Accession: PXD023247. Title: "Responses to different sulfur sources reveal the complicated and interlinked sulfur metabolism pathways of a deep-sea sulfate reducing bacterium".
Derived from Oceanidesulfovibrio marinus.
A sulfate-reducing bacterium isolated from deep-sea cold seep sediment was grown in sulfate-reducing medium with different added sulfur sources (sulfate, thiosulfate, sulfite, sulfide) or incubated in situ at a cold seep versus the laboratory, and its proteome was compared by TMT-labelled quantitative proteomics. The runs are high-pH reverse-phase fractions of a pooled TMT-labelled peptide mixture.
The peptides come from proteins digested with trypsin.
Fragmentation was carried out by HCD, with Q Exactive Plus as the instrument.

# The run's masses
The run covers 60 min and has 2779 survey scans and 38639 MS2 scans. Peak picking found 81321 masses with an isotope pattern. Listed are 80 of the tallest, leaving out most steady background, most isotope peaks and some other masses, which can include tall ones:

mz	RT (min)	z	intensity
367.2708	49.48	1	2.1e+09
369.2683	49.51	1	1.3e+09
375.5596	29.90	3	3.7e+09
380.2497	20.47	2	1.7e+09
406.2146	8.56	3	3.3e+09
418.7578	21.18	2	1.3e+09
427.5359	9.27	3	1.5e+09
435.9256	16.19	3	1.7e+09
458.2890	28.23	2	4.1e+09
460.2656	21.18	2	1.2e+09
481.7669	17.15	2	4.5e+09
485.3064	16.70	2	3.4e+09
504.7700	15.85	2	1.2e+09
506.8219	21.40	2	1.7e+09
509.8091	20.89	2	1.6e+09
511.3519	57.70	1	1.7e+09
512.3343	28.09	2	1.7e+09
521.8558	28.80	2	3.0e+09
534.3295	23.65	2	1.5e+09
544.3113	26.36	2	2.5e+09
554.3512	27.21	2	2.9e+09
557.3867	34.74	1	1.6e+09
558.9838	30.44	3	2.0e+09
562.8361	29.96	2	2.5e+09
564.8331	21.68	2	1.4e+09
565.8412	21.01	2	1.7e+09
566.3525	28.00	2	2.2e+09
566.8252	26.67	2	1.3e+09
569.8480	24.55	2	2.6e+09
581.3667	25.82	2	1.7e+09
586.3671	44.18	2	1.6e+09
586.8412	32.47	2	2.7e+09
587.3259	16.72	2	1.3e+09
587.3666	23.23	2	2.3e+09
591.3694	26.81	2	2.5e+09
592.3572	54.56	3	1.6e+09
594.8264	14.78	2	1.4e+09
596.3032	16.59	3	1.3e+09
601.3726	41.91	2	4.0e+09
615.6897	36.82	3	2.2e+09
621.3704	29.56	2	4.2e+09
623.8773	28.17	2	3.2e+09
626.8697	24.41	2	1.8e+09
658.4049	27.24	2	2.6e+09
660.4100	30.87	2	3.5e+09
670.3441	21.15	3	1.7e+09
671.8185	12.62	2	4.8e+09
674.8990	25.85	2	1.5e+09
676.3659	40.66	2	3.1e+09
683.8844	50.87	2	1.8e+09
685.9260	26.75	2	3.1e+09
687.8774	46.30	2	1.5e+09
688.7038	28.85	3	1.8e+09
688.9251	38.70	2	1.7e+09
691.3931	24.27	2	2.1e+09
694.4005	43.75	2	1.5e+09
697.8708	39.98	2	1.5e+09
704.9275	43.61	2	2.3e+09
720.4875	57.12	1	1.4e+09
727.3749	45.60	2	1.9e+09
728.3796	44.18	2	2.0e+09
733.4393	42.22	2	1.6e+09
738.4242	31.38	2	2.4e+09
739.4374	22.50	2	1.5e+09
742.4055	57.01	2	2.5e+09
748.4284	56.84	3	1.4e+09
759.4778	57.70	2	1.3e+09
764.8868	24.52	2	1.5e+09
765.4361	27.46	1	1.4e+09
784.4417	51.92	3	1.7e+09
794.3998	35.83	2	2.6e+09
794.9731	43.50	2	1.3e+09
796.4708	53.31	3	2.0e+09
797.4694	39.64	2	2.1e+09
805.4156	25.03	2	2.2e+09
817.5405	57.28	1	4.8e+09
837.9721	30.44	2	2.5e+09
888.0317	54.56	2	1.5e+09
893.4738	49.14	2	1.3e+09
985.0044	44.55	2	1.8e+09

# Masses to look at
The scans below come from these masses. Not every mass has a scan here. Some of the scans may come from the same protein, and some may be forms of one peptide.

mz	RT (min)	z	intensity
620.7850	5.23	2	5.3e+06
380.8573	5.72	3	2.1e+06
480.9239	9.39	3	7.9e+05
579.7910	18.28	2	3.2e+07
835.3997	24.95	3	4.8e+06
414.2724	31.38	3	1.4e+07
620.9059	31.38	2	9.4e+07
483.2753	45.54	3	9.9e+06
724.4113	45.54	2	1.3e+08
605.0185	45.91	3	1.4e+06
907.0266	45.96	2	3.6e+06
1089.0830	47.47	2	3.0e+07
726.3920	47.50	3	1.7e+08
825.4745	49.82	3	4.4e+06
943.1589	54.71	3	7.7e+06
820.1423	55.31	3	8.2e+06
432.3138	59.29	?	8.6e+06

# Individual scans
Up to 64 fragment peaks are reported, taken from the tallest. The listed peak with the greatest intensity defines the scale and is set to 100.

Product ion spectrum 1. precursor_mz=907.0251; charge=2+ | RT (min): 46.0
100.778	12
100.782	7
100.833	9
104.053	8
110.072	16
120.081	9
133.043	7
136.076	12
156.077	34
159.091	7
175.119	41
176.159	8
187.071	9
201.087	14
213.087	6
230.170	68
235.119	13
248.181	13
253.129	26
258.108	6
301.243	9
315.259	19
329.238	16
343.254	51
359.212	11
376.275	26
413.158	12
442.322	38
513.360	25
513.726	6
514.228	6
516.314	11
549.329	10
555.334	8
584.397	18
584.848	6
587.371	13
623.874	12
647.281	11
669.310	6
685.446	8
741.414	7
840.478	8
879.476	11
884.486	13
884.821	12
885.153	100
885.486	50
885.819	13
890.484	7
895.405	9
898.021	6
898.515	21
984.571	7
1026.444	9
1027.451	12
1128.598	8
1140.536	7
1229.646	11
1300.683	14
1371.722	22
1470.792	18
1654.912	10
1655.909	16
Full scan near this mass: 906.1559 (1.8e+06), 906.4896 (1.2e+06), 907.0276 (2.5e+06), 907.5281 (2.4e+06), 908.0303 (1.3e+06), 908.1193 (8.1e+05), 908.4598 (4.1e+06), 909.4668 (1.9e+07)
Peak assignments: cleaved tag (230.17), b1 (343.25), y1 (175.12), b2 (442.32), b3 (513.36), y13 (1371.72), precursor-17^2+ (898.52), a1 (315.26), b4 (584.40), y14 (1470.79), y12 (1300.68), y11 (1229.65), y4 (516.31), b5 (685.45), y10 (1128.60), b8 (984.57), precursor-18^2+ (898.02)
Candidates:
1. (tmt)-LVAATNANIAEVIER (prob. 0.99)

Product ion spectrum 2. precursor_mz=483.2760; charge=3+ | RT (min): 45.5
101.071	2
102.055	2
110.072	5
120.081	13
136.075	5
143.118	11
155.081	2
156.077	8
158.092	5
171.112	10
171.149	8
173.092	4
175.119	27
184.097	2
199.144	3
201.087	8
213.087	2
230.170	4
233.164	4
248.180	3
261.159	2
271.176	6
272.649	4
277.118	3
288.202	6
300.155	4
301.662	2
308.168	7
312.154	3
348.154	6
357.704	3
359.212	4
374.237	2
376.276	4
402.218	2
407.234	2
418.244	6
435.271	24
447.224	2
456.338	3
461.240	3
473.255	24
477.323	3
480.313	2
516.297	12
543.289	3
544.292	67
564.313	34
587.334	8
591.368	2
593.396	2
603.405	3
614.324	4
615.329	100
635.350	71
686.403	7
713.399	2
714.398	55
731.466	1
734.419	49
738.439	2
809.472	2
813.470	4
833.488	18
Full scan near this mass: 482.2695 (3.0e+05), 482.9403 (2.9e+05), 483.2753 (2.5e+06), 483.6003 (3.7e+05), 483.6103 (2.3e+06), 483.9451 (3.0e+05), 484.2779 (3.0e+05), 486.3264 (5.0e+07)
Peak assignments: b4 (615.33), y5 (635.35), b3 (544.29), b5 (714.40), y6 (734.42), y4 (564.31), y1 (175.12), y3 (435.27), b2 (473.26), y7 (833.49), Imm-F (120.08), a3 (516.30), int AV-28 (143.12), int AV (171.11), a4 (587.33), int VV-28 (171.15), int AE (201.09), a5 (686.40), y2-17 (271.18), y2 (288.20), int AEF (348.15), y3-17 (418.24), y1-17 (158.09), cleaved tag (230.17), b1 (359.21), int AE-28 (173.09), int VAE (300.16), b6 (813.47), int FL-28 (233.16), int VV (199.14), int EF (277.12), int AEFL (461.24), int FL (261.16), int VAEF (447.22), Imm-E (102.06)
Candidates:
1. (tmt)-ENAAVVAEFLR (prob. 0.99)

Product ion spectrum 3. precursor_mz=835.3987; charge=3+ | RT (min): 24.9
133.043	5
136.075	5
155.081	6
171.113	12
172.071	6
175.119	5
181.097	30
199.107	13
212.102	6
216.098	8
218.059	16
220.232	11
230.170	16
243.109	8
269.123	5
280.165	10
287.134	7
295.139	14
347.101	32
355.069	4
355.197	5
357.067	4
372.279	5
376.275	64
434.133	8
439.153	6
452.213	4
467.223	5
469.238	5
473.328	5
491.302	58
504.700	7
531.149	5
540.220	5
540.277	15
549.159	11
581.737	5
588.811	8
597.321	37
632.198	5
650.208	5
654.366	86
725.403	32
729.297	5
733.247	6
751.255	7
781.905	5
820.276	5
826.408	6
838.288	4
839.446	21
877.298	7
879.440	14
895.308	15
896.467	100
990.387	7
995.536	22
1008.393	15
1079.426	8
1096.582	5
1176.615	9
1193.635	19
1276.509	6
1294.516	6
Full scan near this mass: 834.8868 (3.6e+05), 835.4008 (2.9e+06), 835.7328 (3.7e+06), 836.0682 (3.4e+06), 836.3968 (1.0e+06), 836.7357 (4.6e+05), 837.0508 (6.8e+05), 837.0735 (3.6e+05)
Peak assignments: none made
Candidates: no peptide assigned

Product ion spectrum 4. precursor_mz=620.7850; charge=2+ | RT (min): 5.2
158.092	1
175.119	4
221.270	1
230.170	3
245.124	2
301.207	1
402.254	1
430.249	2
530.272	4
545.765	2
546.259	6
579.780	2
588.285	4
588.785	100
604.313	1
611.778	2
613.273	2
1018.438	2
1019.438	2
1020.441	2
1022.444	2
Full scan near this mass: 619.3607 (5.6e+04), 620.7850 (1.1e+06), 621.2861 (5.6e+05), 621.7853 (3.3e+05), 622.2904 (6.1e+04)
Peak assignments: precursor-64^2+ (588.79), y1 (175.12), cleaved tag (230.17), b2 (430.25), y2-17 (245.12), precursor-18^2+ (611.78), b1 (301.21), y1-17 (158.09), a2 (402.25)
Candidates:
1. (tmt)-AEM(ox)C(cam)GNASR (prob. 0.90)

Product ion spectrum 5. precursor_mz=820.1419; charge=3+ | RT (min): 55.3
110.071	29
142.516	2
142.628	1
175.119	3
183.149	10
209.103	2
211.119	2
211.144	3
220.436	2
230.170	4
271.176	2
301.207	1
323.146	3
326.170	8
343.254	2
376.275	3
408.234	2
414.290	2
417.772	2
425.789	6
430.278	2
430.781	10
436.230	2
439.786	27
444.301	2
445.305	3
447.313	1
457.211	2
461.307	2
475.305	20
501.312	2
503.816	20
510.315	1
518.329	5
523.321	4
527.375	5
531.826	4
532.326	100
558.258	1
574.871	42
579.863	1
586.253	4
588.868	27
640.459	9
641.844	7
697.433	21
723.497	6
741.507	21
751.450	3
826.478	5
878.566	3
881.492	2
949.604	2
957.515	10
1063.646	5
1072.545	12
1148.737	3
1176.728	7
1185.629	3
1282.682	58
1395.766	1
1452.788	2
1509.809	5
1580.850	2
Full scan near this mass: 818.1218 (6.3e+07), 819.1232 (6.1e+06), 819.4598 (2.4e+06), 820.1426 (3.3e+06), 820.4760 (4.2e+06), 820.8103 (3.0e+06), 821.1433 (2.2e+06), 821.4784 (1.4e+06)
Peak assignments: b9^2+ (532.33), y12 (1282.68), Imm-H (110.07), b6^2+ (439.79), b10^2+ (588.87), y7 (697.43), b5 (741.51), b8^2+ (503.82), b7^2+ (475.31), y10 (1072.55), int IP-28 (183.15), y9 (957.52), b6-18^2+ (430.78), b4 (640.46), int PID (326.17), b10 (1176.73), y12^2+ (641.84), b5-18 (723.50), b3 (527.38), b9 (1063.65), y8 (826.48), y15 (1509.81), int PIDME (586.25), b9-18^2+ (523.32), cleaved tag (230.17), int IP (211.14), b13^2+ (751.45), y11 (1185.63), y1 (175.12), b6 (878.57), a10 (1148.74), int HAGG (323.15), int PIDM (457.21), y5 (501.31), b2 (414.29), y4 (430.28), y16 (1580.85), b15^2+ (881.49), int HA (209.10), b7 (949.60), y14 (1452.79), b1 (301.21), y13 (1395.77), b10-18^2+ (579.86)
Candidates:
1. (tmt)-ALLLTHAGGIPIDMEPVAALAR (prob. 0.99)

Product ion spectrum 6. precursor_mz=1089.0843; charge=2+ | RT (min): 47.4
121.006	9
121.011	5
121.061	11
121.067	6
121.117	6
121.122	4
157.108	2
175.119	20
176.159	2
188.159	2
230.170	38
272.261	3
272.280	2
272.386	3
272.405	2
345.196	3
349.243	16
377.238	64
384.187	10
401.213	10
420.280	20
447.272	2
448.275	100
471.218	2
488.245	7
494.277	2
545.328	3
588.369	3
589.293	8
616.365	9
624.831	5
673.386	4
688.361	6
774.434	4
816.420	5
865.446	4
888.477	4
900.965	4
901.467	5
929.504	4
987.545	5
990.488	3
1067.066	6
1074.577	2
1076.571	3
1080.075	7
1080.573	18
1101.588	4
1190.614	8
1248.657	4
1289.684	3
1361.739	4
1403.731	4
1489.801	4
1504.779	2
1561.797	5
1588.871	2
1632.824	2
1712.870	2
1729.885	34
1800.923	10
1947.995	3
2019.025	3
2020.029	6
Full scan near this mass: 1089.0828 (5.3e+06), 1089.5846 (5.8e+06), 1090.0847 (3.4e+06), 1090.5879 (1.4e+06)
Peak assignments: b2 (448.28), b1 (377.24), cleaved tag (230.17), y16 (1729.89), a2 (420.28), y1 (175.12), precursor-17^2+ (1080.57), a1 (349.24), y3-17 (384.19), y3 (401.21), y17 (1800.92), b4 (616.37), y5 (589.29), y10 (1190.61), y4 (488.25), precursor-18^2+ (1080.08), y6 (688.36), y7 (816.42), y17^2+ isotope (901.47), y14 (1561.80), b8 (987.55), y16^2+ (865.45), b7 (888.48), b5 (673.39), b10 (1248.66), b11 (1361.74), y12 (1403.73), y8 (929.50), b6 (774.43), y17^2+ (900.97), b9 (1101.59), b12 (1489.80), b3 (545.33), y9 (1076.57), a4 (588.37), y11 (1289.68), y13 (1504.78), b13 (1588.87), y15 (1632.82), y4-17 (471.22), y1-18 (157.11), y16-17 (1712.87)
Candidates:
1. (tmt)-FAPAGTNVNFLQVTSPER (prob. 0.99)

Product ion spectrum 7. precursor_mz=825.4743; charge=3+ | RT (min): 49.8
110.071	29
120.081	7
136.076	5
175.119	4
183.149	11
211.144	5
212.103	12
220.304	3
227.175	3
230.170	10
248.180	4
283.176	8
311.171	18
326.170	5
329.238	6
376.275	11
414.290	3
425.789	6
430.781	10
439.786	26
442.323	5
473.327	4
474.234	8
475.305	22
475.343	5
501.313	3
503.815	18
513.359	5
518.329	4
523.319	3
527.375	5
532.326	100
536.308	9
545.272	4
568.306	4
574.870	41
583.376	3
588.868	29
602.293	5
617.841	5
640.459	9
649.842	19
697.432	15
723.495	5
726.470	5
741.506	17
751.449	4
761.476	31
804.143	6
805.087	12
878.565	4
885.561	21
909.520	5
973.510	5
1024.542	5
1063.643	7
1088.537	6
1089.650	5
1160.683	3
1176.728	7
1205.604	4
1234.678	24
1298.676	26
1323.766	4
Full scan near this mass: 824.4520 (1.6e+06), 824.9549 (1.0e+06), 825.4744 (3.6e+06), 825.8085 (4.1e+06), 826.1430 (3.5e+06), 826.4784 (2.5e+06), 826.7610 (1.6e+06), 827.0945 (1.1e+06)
Against scan 5, this peptide measures about 16.00 Da heavier. Shared peaks include scan 5's b9, b9^2+, b10, b10^2+, b13^2+, y1, y5 and y7. Shifted by that mass, divided by the ion's charge: scan 5's y9 to 973.51, y10 to 1088.54, y12 to 1298.68, y12^2+ to 649.84.
Peak assignments: b9^2+ (532.33), b10^2+ (588.87), Imm-H (110.07), b6^2+ (439.79), y12 (1298.68), y12-64 (1234.68), b7^2+ (475.31), y12^2+ (649.84), b8^2+ (503.82), b5 (741.51), y7 (697.43), int IP-28 (183.15), b6-18^2+ (430.78), cleaved tag (230.17), b4 (640.46), b10 (1176.73), b9 (1063.64), y10 (1088.54), y9 (973.51), b3 (527.38), b5-18 (723.50), y10-64 (1024.54), int PID (326.17), int IP (211.14), y12-64^2+ (617.84), y9-64 (909.52), b13^2+ (751.45), y1 (175.12), b6 (878.57), b9-18^2+ (523.32), int LL (227.18), y5 (501.31), b2 (414.29)
Candidates:
1. (tmt)-ALLLTHAGGIPIDM(ox)EPVAALAR (prob. 0.99)

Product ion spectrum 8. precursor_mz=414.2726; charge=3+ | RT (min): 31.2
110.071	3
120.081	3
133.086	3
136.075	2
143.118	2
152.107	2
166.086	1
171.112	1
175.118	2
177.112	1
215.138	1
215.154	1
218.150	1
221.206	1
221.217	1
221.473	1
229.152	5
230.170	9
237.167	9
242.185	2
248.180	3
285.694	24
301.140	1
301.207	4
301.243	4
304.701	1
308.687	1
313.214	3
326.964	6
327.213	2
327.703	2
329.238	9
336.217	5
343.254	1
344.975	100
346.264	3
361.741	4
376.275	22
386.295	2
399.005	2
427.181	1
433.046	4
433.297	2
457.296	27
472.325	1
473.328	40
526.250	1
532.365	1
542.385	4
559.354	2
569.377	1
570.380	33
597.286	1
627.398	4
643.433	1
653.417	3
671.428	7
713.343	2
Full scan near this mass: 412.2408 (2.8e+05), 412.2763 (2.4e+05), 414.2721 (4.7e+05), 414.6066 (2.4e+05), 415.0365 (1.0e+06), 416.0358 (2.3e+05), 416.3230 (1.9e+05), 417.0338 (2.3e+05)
Peak assignments: y2 (473.33), b3 (570.38), b2 (457.30), y3^2+ (285.69), y1 (376.28), cleaved tag (230.17), b1 (329.24), y2^2+ (237.17), b4 (671.43), y4^2+ (336.22), a1 (301.24), a3 (542.39), b4-18 (653.42), y4-17^2+ (327.70), y4-18^2+ (327.21), a4 (643.43), int LT (215.14)
Candidates:
1. (tmt)-VQLTPPK(tmt) (prob. 0.99)

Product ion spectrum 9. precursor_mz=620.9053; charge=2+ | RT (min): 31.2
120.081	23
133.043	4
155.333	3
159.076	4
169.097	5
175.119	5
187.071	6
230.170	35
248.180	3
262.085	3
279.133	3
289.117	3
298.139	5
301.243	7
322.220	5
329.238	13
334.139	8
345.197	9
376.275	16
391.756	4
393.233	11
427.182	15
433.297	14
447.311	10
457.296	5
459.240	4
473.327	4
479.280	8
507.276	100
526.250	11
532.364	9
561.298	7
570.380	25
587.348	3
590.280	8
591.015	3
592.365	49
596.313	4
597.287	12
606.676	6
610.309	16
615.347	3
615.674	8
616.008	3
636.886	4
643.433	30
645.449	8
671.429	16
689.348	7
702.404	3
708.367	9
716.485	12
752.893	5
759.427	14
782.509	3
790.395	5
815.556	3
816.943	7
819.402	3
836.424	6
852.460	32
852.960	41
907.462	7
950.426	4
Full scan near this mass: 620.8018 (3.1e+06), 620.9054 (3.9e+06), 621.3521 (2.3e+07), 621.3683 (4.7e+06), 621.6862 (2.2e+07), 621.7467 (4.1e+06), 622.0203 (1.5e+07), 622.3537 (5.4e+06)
The same neutral mass as scan 8, in a different charge state and at about the same time. Shared peaks include that scan's b1, b2, b3, b4, y1 and y2.
Peak assignments: cleaved tag (230.17), a4 (643.43), b3 (570.38), y1 (376.28), b4 (671.43), b1 (329.24), a1 (301.24), b2 (457.30), y2 (473.33)
Candidates:
1. (tmt)-VQLTPPK(tmt) (prob. 0.90)

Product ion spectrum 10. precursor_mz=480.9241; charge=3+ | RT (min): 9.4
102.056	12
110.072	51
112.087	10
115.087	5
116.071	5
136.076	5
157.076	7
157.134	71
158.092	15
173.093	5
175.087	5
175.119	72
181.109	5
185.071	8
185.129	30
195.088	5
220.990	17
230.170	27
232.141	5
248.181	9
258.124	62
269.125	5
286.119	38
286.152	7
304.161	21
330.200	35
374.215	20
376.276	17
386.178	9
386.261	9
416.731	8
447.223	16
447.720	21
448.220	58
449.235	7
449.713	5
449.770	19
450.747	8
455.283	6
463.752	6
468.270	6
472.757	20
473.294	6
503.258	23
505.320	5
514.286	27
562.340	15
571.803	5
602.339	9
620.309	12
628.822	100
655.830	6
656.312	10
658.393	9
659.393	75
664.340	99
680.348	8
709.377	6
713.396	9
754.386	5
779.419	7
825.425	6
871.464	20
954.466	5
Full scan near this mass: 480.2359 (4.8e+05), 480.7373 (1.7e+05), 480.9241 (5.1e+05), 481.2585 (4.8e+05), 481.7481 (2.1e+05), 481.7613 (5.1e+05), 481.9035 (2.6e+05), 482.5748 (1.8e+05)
Peak assignments: y11^2+ (628.82), y12^2+ (664.34), y1 (175.12), a2 (157.13), b2 (185.13), y9^2+ (514.29), y4 (503.26), y8 (871.46), y3 (374.22), y1-17 (158.09), Imm-E (102.06), y11-17^2+ (620.31), Imm-R-17 (112.09), int NDR (386.18), y2-17 (286.15), b8 (825.43), y12-17^2+ (655.83), y10^2+ (571.80), b7 (754.39)
Candidates:
1. LANDRPSALEAQR (prob. 0.99)

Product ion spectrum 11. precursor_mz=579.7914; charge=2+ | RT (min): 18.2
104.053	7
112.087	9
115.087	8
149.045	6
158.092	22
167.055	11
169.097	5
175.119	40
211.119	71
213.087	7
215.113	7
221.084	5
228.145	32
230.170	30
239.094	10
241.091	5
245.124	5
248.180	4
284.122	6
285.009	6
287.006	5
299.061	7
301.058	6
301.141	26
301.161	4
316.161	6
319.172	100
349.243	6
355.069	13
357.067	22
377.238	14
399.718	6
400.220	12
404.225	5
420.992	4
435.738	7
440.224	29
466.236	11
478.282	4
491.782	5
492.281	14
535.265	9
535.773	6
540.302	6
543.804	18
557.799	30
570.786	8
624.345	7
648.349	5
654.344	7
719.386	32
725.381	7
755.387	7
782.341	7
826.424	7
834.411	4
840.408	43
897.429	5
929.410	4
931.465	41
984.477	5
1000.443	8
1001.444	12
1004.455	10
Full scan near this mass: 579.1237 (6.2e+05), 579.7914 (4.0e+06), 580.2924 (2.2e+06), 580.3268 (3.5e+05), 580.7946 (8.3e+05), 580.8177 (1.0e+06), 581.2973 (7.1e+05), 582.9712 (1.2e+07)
Peak assignments: y3 (319.17), b5 (840.41), y1 (175.12), cleaved tag (230.17), y6-18^2+ (301.14), y1-17 (158.09), b1 (377.24), Imm-R-17 (112.09), precursor-18^2+ (570.79), y7 (782.34), b3 (654.34), b4 (725.38), a1 (349.24), b2 (540.30), y2-17 (245.12), b6 (897.43), y3-18 (301.16)
Candidates:
1. (tmt)-FYNADGSR (prob. 0.99)

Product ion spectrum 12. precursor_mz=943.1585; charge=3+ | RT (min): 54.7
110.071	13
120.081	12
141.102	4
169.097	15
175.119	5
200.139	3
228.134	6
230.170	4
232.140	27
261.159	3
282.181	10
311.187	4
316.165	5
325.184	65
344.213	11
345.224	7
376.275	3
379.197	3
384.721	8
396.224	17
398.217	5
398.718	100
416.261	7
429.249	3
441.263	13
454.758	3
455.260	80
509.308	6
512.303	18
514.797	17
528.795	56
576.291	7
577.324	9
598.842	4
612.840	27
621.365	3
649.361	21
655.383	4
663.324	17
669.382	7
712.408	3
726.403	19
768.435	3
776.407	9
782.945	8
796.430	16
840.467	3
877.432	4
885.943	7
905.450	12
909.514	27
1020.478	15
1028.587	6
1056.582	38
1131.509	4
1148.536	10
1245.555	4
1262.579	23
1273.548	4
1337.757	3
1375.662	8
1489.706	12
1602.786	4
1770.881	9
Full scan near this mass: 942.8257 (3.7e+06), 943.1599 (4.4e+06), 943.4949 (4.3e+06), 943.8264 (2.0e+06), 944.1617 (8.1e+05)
Peak assignments: b5^2+ (398.72), b6^2+ (455.26), b4^2+ (325.18), b7^2+ (528.80), b7 (1056.58), b9^2+ (612.84), y2 (232.14), b6 (909.51), y11 (1262.58), b4 (649.36), b11^2+ (726.40), b3 (512.30), int PALN (396.22), y6 (663.32), b5 (796.43), int PA (169.10), y9 (1020.48), b2 (441.26), Imm-H (110.07), Imm-F (120.08), y13 (1489.71), y8 (905.45), b1 (344.21), int PAL (282.18), y10 (1148.54), y7 (776.41), y16 (1770.88), b8^2+ (577.32), y12 (1375.66), b12^2+ (782.95), b10^2+ (669.38), y3 (345.22), y16^2+ (885.94), y5 (576.29), y4 (416.26), a7 (1028.59), int PALNL (509.31), int LN (228.13), y1 (175.12), int FPA (316.17), int HFL (398.22), int PA-28 (141.10), cleaved tag (230.17), y16-17^2+ (877.43), y14 (1602.79), y11-17 (1245.56), y10-17 (1131.51), a4 (621.37), int FL (261.16), int LN-28 (200.14), int LFPA (429.25), b10 (1337.76), a5 (768.44)
Candidates:
1. (tmt)-NPAHFLFPALNLNQDELSC(cam)AIGR as its M+1 isotope (prob. 0.99)

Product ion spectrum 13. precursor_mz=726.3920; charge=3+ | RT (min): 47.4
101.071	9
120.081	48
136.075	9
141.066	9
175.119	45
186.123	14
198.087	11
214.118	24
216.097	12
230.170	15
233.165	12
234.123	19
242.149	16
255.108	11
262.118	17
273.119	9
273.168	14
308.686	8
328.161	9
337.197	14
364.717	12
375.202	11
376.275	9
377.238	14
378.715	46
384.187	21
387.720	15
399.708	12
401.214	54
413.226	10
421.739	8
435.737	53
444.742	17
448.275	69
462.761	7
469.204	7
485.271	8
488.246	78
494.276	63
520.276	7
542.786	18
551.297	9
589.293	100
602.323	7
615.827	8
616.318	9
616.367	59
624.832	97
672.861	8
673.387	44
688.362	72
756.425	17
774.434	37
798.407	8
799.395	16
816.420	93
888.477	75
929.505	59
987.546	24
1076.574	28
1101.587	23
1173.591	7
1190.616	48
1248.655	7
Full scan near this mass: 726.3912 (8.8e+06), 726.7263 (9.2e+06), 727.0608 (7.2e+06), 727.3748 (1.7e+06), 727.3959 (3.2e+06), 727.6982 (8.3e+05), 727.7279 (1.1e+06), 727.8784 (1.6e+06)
The same neutral mass as scan 6, at another charge and at about the same time. Shared peaks include that scan's y3, y4, y5, y6, y7, y8, y9 and y10.
Peak assignments: y5 (589.29), y7 (816.42), y4 (488.25), b7 (888.48), y6 (688.36), b2 (448.28), b4 (616.37), y8 (929.51), y3 (401.21), Imm-F (120.08), y10 (1190.62), y1 (175.12), b5 (673.39), b6 (774.43), y9 (1076.57), int NV (214.12), b8 (987.55), b9 (1101.59), y3-17 (384.19), int NF-28 (234.12), b6-18 (756.43), int NF (262.12), int LQ (242.15), y7-17 (799.40), cleaved tag (230.17), b1 (377.24), int NV-28 (186.12), y7-18^2+ (399.71), int TN (216.10), int NFL (375.20), int TN-18 (198.09), int GTN-18 (255.11), int NVN (328.16), Imm-Q (101.07), int GTN (273.12), y7-18 (798.41), y10-17 (1173.59), b10 (1248.66)
Candidates:
1. (tmt)-FAPAGTNVNFLQVTSPER (prob. 0.99)

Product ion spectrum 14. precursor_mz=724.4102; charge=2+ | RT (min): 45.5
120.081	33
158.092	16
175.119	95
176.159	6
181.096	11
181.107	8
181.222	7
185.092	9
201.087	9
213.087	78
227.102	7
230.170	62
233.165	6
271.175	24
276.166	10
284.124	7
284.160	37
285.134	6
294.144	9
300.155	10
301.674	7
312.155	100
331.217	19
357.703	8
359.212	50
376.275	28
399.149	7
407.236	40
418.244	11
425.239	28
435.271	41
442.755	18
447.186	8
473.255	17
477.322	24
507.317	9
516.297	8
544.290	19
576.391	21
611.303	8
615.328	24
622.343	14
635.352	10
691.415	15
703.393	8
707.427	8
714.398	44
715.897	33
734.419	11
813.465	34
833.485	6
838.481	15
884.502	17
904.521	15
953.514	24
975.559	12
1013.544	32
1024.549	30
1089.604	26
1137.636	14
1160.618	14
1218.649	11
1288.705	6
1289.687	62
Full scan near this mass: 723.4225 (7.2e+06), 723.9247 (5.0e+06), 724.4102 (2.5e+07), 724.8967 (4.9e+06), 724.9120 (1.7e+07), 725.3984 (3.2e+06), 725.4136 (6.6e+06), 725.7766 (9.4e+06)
Same neutral mass as scan 2, at another charge and at about the same time. The peaks in common include that scan's b4, b5, b6, y1, y3, y5, y6 and y7.
Peak assignments: y1 (175.12), cleaved tag (230.17), b1 (359.21), b5 (714.40), y3 (435.27), b6 (813.47), Imm-F (120.08), precursor-17^2+ (715.90), b8 (1013.54), y10 (1089.60), b4 (615.33), y2-17 (271.18), a1 (331.22), b3 (544.29), b7 (884.50), b2 (473.26), y1-17 (158.09), y8 (904.52), b9 (1160.62), y9 (975.56), y6 (734.42), y3-17 (418.24), int VAE (300.16), y5 (635.35), int AE (201.09), a3 (516.30), y7 (833.49)
Candidates:
1. (tmt)-ENAAVVAEFLR (prob. 0.99)

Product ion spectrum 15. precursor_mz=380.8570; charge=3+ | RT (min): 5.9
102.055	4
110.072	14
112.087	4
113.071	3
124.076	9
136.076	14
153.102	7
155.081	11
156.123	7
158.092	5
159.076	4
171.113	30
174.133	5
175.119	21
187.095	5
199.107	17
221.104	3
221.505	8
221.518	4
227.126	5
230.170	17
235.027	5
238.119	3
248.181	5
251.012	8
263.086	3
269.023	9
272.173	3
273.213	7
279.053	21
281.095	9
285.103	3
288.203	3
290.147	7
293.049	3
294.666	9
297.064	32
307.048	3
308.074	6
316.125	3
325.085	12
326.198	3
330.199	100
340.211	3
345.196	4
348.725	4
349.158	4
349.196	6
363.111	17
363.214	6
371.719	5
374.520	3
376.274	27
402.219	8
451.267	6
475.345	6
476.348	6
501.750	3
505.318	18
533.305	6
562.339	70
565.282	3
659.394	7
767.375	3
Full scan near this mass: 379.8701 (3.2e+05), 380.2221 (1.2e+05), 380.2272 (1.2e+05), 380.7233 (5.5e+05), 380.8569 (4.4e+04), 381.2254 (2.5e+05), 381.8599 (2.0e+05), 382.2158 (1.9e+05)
Peak assignments: none made
Candidates: no confident match

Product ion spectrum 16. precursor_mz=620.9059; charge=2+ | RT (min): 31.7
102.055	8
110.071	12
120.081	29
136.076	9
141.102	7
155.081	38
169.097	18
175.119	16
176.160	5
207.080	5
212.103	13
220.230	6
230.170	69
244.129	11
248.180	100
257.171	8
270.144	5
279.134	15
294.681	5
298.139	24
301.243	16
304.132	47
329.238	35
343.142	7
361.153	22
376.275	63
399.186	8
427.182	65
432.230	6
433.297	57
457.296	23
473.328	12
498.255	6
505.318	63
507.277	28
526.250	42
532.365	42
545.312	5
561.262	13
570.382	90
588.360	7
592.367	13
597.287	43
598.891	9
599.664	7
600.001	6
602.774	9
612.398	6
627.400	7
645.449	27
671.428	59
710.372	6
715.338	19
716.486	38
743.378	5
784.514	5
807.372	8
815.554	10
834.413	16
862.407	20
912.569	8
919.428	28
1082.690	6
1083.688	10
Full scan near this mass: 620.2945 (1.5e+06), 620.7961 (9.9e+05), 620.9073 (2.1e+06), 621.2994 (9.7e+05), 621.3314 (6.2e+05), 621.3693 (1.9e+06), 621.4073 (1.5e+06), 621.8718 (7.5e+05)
The same precursor as scan 9. The peaks in common include that scan's b1, b2, b3, b4, y1 and y2.
Peak assignments: b3 (570.38), cleaved tag (230.17), y1 (376.28), b4 (671.43), b1 (329.24), b2 (457.30), a1 (301.24), y2 (473.33), y6 (912.57), y5 (784.51)
Candidates:
1. (tmt)-VQLTPPK(tmt) (prob. 0.99)

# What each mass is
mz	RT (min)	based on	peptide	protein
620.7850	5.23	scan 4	(tmt)-AEM(ox)C(cam)GNASR	dapF
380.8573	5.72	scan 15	unknown	-
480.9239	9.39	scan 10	LANDRPSALEAQR	prsR
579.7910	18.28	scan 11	(tmt)-FYNADGSR	dapF
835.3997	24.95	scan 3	unknown	-
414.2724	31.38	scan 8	(tmt)-VQLTPPK(tmt)	dapF
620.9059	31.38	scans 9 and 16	(tmt)-VQLTPPK(tmt)	dapF
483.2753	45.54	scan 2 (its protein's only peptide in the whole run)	(tmt)-ENAAVVAEFLR	cobI (rests on one peptide)
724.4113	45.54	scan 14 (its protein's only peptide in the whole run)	(tmt)-ENAAVVAEFLR	cobI (rests on one peptide)
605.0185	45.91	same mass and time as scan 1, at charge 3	(tmt)-LVAATNANIAEVIER	prsR
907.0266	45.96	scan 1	(tmt)-LVAATNANIAEVIER	prsR
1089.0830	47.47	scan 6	(tmt)-FAPAGTNVNFLQVTSPER	dapF
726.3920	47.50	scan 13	(tmt)-FAPAGTNVNFLQVTSPER	dapF
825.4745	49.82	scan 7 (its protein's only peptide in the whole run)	(tmt)-ALLLTHAGGIPIDM(ox)EPVAALAR	Glutamine--scyllo-inositol aminotransferase (A0A6P1ZIA0) (rests on one peptide)
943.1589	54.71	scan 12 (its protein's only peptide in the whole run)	(tmt)-NPAHFLFPALNLNQDELSC(cam)AIGR as its M+1 isotope	Glutamine--scyllo-inositol aminotransferase (A0A6P1ZIA0) (rests on one peptide)
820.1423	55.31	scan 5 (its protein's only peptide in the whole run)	(tmt)-ALLLTHAGGIPIDMEPVAALAR	Glutamine--scyllo-inositol aminotransferase (A0A6P1ZIA0) (rests on one peptide)
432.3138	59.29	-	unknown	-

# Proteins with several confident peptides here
- Scans 1 and 10: 2 peptides of PEP-CTERM-box response regulator transcription factor (prsR, A0A6P1ZAB5). These scans cover residues 34-46 and 286-300 of its 458 residues.
- Scans 4, 6, 8, 9, 11, 13 and 16: 4 peptides of Diaminopimelate epimerase (dapF, A0A6P1ZCQ3). These scans cover residues 60-76, 114-120 and 172-189 of its 269 residues.
- Scans 5, 7 and 12: 2 peptides of Glutamine--scyllo-inositol aminotransferase (DQK91_07735, A0A6P1ZIA0). These scans cover residues 186-207 and 286-308 of its 448 residues.